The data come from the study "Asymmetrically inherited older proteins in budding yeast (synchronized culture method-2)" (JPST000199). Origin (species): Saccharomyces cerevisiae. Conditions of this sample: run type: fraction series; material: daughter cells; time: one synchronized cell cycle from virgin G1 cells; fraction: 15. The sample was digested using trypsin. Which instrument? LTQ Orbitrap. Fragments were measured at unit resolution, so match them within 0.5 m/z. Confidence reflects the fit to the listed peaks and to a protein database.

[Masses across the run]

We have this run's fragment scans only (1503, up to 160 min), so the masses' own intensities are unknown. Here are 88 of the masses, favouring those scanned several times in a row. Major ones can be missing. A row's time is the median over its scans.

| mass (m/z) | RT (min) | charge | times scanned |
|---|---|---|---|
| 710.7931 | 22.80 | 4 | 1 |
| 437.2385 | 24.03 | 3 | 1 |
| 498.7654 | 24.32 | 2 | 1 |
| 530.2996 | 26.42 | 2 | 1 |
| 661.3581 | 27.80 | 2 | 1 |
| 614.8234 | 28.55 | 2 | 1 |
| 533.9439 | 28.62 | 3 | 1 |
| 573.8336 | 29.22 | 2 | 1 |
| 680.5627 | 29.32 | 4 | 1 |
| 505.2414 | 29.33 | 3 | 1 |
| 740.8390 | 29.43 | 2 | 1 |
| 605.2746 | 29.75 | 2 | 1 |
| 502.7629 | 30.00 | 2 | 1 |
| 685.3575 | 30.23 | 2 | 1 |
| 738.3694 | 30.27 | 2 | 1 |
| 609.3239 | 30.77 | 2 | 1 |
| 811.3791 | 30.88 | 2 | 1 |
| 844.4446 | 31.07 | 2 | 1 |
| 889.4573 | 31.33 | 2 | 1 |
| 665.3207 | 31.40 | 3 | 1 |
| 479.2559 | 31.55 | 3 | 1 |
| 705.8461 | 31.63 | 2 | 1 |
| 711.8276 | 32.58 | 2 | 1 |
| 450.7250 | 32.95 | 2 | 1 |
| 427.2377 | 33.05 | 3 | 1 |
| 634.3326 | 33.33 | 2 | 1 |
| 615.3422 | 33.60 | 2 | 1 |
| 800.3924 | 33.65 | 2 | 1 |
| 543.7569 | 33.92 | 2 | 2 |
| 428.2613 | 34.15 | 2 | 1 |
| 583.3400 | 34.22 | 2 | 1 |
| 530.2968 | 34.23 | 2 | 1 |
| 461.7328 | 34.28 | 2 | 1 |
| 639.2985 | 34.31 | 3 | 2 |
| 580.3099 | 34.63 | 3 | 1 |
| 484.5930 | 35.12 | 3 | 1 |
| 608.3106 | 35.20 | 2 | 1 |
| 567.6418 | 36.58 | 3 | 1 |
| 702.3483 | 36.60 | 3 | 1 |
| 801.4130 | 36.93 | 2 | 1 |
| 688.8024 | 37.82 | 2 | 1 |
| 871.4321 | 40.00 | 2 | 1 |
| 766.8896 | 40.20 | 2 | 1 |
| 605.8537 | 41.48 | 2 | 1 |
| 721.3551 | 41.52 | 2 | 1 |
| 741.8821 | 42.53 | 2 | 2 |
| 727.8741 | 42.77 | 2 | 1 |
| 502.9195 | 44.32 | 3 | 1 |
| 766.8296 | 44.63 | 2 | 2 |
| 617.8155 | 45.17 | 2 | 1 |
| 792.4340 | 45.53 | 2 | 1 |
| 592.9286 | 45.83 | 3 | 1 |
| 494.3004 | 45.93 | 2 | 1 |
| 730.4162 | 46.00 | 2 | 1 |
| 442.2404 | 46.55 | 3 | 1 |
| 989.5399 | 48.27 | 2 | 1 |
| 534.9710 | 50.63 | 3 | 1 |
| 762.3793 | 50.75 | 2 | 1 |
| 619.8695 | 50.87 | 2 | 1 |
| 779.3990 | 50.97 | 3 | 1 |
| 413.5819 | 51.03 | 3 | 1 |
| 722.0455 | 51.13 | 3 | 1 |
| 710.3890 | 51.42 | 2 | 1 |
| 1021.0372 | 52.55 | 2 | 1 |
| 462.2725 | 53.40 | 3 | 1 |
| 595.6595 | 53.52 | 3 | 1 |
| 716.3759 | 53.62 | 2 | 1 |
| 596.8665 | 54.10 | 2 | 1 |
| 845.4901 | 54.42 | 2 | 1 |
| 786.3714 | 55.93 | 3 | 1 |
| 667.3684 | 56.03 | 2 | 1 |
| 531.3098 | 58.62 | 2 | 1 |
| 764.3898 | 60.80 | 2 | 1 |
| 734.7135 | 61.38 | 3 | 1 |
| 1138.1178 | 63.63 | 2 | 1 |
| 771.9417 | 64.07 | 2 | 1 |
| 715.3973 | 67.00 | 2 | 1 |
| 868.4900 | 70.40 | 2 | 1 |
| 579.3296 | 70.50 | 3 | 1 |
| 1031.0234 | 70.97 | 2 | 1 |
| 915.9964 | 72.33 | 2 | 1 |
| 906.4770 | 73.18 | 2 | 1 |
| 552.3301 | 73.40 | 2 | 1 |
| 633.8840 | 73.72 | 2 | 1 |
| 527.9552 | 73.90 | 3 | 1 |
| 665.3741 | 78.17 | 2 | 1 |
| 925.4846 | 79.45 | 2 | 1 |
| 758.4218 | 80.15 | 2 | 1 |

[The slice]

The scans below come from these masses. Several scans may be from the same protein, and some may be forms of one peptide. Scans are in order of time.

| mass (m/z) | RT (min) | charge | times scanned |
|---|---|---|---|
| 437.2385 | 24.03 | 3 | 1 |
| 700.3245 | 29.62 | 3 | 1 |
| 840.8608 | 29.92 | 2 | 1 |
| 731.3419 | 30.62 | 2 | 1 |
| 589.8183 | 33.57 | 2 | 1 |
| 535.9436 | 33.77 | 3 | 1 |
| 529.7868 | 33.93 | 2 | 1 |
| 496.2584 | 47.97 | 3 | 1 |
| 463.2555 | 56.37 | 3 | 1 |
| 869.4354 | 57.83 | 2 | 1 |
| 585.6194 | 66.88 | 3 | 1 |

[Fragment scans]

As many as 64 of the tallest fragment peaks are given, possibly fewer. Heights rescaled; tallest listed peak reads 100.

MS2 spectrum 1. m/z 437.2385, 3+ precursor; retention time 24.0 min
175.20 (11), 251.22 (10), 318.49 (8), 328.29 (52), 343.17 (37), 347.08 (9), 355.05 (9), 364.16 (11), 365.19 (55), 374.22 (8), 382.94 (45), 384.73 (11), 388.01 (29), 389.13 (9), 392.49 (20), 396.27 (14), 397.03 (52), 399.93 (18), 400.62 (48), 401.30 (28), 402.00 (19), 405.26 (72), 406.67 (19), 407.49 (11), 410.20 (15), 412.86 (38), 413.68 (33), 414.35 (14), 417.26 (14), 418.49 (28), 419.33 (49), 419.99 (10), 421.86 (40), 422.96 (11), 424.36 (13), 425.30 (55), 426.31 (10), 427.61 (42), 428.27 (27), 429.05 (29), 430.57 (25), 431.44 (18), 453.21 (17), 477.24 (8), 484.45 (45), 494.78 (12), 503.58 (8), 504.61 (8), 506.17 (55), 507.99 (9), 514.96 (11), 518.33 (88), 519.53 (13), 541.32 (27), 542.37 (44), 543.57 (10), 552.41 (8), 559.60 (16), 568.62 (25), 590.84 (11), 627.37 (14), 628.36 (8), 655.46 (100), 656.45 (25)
Possible sequences:
* RADAQIHITER, probability 99%
Interpreted peaks:
175.20  y1
328.29  y5++ or b6++
343.17  b3
384.73  y6++
396.27  b4-H2O
397.03  b7++
405.26  y3
414.35  b4
484.45  y8++
518.33  y4
519.53  y4 iso1
542.37  b5
543.57  b5 iso1
568.62  b10++ or y10-H2O++
655.46  y5 or b6

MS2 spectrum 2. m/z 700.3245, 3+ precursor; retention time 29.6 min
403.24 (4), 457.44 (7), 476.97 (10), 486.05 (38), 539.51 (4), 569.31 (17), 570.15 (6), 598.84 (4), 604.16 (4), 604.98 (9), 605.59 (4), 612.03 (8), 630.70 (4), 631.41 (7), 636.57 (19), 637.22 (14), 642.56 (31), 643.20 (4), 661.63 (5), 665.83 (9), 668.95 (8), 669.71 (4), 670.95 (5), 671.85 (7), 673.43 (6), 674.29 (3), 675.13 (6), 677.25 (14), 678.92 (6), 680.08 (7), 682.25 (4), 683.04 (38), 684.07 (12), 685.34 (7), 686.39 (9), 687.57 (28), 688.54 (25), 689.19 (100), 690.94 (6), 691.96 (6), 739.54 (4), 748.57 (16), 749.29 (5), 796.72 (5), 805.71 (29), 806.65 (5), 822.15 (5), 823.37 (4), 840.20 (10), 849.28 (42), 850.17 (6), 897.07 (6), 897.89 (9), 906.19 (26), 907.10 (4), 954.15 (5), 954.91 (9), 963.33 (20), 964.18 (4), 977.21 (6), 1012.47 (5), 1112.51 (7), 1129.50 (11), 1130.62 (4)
Possible sequences:
* SSNNSNSSVHDFGAHTPVNK, probability 99%
Interpreted peaks:
403.24  b4
486.05  y9++
604.16  b6
612.03  y11++
642.56  y18+++
677.25  y6-H2O
748.57  y14++
805.71  y15++
849.28  y16++
906.19  y17++
963.33  y18++
1129.50  b11
1130.62  b11 iso1

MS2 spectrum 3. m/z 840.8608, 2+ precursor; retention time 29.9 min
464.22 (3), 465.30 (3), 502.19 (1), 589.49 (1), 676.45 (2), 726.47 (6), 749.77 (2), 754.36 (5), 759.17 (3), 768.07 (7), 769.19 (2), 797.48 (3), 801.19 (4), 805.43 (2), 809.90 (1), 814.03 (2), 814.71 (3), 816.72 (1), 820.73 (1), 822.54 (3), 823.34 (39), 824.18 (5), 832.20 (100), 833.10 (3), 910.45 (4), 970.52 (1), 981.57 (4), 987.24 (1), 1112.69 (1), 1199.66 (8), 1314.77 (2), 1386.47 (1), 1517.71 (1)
Possible sequences:
* QTHDSMASFSSSHMK, probability 99%
Interpreted peaks:
464.22  b4-H2O
465.30  b4-NH3
589.49  y5
676.45  y6
726.47  y13++
754.36  b7-NH3
823.34  y7
824.18  y7 iso1
832.20  parent-H2O++
910.45  y8
981.57  y9
1199.66  y11

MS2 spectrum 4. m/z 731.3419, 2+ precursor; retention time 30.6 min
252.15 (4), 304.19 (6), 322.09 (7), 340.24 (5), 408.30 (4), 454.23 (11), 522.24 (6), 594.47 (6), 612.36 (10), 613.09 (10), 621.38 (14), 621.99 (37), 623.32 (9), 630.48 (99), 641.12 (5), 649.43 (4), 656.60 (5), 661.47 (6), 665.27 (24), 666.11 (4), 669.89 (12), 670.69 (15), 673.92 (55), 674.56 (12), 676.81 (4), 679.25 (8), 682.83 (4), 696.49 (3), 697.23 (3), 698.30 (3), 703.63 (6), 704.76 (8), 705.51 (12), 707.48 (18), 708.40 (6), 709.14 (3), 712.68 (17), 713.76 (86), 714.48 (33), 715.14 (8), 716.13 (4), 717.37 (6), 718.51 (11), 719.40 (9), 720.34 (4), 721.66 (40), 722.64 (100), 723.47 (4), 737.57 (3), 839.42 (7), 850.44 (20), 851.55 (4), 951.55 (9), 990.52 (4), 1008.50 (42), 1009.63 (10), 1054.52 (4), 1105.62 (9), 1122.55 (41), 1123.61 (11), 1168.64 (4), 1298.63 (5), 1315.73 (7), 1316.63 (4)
Possible sequences:
* DSHNGTINTNNFK, probability 99%
Interpreted peaks:
322.09  b3-H2O
340.24  b3
408.30  y3
454.23  b4
522.24  y4
612.36  b6
621.38  y11-H2O++
623.32  y5
630.48  y11++
673.92  y12++
722.64  parent-H2O++
839.42  b8
850.44  y7
851.55  y7 iso1
951.55  y8
990.52  y9-H2O
1008.50  y9
1009.63  y9 iso1
1054.52  b10
1105.62  y10-NH3
1122.55  y10
1123.61  y10 iso1
1168.64  b11
1298.63  b12-NH3

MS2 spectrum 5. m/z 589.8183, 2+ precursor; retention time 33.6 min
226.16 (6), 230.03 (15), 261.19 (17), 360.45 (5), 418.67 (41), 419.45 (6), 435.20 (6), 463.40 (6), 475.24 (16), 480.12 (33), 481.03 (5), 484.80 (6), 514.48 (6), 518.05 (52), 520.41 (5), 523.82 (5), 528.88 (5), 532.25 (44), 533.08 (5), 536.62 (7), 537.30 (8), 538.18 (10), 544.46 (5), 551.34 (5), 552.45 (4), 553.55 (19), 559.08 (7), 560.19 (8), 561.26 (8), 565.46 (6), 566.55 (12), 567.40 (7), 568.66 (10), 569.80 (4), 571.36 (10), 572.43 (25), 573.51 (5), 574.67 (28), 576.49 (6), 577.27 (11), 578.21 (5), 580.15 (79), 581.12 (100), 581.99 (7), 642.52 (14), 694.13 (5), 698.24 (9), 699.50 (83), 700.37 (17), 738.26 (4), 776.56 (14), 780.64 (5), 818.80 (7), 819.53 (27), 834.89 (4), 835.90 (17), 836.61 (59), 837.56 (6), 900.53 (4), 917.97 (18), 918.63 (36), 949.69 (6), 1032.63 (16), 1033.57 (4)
Possible sequences:
* DNIHGYLVNK[Label:13C(6)], probability 99%
Interpreted peaks:
230.03  b2
418.67  y7++
463.40  b4-NH3
475.24  y8++
480.12  b4
481.03  b4 iso1
520.41  b5-NH3
532.25  y9++
537.30  b5
581.12  parent-H2O++
642.52  y5
699.50  y6
819.53  y7-NH3
836.61  y7
837.56  y7 iso1
949.69  y8

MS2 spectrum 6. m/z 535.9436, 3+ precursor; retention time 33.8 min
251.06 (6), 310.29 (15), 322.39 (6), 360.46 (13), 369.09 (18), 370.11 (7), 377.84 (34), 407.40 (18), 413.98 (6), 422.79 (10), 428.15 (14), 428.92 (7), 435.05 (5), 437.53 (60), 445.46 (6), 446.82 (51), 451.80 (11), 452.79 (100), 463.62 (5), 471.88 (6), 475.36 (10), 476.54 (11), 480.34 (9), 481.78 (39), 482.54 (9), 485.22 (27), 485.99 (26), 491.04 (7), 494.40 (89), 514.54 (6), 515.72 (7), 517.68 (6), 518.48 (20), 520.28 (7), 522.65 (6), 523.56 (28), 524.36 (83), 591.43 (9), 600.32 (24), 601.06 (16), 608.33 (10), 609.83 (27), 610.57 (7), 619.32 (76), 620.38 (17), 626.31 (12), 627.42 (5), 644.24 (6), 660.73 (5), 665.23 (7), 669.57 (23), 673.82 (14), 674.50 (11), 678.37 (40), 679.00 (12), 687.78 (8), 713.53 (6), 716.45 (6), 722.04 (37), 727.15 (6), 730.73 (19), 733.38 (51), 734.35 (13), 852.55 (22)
Possible sequences:
* YSHTHQLNPDFIK[Label:13C(6)], probability 99%
Interpreted peaks:
251.06  b2
377.84  b6++
452.79  y11+++
481.78  y12+++ or y8-H2O++
608.33  b5-H2O or y5-NH3
609.83  y10++
626.31  b5
627.42  b5 iso1
678.37  y11++
722.04  y12++
852.55  y7

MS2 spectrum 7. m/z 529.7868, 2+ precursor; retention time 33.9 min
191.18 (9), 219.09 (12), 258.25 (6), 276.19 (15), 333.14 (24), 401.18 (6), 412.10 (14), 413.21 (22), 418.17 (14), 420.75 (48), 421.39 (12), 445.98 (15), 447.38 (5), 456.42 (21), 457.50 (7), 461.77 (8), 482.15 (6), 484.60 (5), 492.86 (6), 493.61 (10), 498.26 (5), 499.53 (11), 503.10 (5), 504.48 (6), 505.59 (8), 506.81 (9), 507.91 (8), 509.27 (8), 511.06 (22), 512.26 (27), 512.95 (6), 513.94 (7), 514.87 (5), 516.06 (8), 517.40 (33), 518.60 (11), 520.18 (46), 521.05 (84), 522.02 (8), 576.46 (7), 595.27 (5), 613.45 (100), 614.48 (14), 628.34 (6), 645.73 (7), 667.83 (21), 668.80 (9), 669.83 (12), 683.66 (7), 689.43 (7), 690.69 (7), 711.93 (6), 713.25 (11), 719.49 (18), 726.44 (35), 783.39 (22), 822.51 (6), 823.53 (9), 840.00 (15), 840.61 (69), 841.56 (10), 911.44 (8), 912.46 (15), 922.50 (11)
Possible sequences:
* FANLSLHEK, probability 99%
Interpreted peaks:
191.18  a2
219.09  b2
276.19  y2
333.14  b3
413.21  y3
420.75  y7++
456.42  y8++
509.27  y4-NH3
521.05  parent-H2O++
595.27  y5-H2O
613.45  y5
614.48  y5 iso1
628.34  b6-H2O
726.44  y6
783.39  b7
822.51  y7-H2O
840.61  y7
841.56  y7 iso1
911.44  y8
912.46  b8

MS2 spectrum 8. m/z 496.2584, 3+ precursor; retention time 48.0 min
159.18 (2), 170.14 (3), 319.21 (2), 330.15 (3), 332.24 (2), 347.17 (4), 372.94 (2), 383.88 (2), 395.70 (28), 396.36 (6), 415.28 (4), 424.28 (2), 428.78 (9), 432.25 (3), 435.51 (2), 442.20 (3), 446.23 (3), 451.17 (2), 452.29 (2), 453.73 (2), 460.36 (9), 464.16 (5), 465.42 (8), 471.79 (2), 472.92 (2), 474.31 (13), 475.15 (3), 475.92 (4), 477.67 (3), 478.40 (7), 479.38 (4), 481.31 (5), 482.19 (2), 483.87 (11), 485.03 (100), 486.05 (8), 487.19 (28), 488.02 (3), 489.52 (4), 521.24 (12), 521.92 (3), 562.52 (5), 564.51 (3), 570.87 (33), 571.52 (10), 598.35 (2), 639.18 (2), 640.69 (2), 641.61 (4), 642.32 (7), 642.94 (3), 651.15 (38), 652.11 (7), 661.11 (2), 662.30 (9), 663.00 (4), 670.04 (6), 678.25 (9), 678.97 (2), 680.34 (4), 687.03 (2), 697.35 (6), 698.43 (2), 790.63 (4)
Possible sequences:
* WC[Carbamidomethyl]VNHPEILGQK[Label:13C(6)], probability 99%
Interpreted peaks:
319.21  a2
395.70  y7++
446.23  b3
451.17  y4
521.24  y9++
564.51  y5
570.87  y10++
651.15  y11++
697.35  b5
698.43  b5 iso1

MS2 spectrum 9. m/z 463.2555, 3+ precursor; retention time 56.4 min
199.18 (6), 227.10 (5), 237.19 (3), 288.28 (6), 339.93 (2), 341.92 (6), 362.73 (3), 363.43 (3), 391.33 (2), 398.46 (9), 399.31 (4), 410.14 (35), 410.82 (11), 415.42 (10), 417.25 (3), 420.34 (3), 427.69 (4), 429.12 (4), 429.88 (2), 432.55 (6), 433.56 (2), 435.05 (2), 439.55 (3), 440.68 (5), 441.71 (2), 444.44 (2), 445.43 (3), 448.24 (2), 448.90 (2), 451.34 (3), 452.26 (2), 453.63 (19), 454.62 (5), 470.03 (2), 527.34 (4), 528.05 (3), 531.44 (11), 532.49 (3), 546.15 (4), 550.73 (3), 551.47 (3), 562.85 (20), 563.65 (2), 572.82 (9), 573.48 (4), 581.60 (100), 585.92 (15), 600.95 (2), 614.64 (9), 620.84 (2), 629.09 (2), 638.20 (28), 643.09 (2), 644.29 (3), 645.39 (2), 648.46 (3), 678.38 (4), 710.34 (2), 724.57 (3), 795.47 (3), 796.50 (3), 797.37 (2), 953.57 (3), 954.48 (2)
Possible sequences:
* ILAHQFFNELR, probability 99%
Interpreted peaks:
199.18  a2
227.10  b2
288.28  y2
531.44  y4
532.49  y4 iso1
581.60  y9++
638.20  y10++
678.38  y5
710.34  b6

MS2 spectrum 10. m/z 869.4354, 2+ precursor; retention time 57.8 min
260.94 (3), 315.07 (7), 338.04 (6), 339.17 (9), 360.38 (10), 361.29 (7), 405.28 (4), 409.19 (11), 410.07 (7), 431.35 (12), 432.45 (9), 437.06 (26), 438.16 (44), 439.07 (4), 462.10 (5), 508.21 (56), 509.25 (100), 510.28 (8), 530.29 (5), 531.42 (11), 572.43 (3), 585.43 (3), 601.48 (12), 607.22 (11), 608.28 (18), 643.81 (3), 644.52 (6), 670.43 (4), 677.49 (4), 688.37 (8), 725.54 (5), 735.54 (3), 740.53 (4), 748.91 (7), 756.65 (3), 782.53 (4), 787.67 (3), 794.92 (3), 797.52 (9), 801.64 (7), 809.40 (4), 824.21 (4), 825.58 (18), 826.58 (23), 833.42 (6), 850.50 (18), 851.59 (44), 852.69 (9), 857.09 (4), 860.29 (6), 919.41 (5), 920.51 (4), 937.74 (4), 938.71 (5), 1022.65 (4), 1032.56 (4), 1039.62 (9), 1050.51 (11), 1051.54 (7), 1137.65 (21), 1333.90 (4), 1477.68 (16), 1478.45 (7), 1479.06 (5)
Possible sequences:
* LQYFFTHLSPQDNK, probability 99%
Interpreted peaks:
405.28  b3
601.48  y5
670.43  y6-H2O
688.37  y6
748.91  y12++
782.53  b6-H2O
801.64  y7
919.41  b7-H2O
938.71  y8
1032.56  b8-H2O
1039.62  y9
1050.51  b8
1051.54  b8 iso1
1137.65  b9
1333.90  y11
1477.68  b12

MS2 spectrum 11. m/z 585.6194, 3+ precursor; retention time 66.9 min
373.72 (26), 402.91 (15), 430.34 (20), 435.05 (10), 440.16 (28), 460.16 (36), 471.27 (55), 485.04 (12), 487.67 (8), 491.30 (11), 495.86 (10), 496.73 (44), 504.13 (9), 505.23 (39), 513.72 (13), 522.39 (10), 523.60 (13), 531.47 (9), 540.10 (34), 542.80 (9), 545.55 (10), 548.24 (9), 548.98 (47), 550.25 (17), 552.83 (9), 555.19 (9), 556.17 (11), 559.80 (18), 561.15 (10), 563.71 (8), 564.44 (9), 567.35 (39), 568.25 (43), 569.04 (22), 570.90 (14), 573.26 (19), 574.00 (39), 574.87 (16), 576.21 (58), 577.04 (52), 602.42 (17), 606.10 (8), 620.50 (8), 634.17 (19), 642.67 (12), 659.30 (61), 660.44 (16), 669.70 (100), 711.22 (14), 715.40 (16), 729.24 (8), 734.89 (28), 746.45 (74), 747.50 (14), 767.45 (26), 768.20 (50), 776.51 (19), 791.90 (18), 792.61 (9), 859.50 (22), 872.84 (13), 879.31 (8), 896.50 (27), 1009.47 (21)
Possible sequences:
* DGNMPHMIISGMPGIGK, probability 99%
Interpreted peaks:
373.72  y8++
430.34  y9++
471.27  y5
505.23  b9++
548.98  b10++
568.25  b11-H2O++
602.42  y6
659.30  y7
660.44  y7 iso1
669.70  y13++
729.24  y8-NH3
734.89  y14++
746.45  y8
747.50  y8 iso1
776.51  b15++
791.90  y15++
859.50  y9
879.31  b8-NH3
1009.47  b9

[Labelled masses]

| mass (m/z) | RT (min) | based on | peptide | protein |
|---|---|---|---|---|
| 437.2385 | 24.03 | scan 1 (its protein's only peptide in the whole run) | RADAQIHITER | SPA2 (rests on one peptide) |
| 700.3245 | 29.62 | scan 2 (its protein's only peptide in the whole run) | SSNNSNSSVHDFGAHTPVNK | RIM15 (rests on one peptide) |
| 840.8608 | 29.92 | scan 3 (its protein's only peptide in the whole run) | QTHDSMASFSSSHMK | CDC24 (rests on one peptide) |
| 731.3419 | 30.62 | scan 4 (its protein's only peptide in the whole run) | DSHNGTINTNNFK | ERG12 (rests on one peptide) |
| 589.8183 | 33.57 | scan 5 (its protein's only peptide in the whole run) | DNIHGYLVNK[Label:13C(6)] | YLR345W (rests on one peptide) |
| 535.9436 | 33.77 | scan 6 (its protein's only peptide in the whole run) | YSHTHQLNPDFIK[Label:13C(6)] | ILV2 (rests on one peptide) |
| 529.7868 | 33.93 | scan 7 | FANLSLHEK | PBS2 |
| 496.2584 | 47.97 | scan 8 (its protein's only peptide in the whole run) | WC[Carbamidomethyl]VNHPEILGQK[Label:13C(6)] | NRP1 (rests on one peptide) |
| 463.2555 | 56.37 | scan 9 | ILAHQFFNELR | MCK1 |
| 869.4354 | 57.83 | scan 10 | LQYFFTHLSPQDNK | MCK1 |
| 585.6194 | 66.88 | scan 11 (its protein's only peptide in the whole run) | DGNMPHMIISGMPGIGK | RFC4 (rests on one peptide) |

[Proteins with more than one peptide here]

- Scans 9 and 10: 2 peptides of Protein kinase MCK1 (MCK1, P21965). These scans cover residues 95-108 and 321-331 of its 375 residues.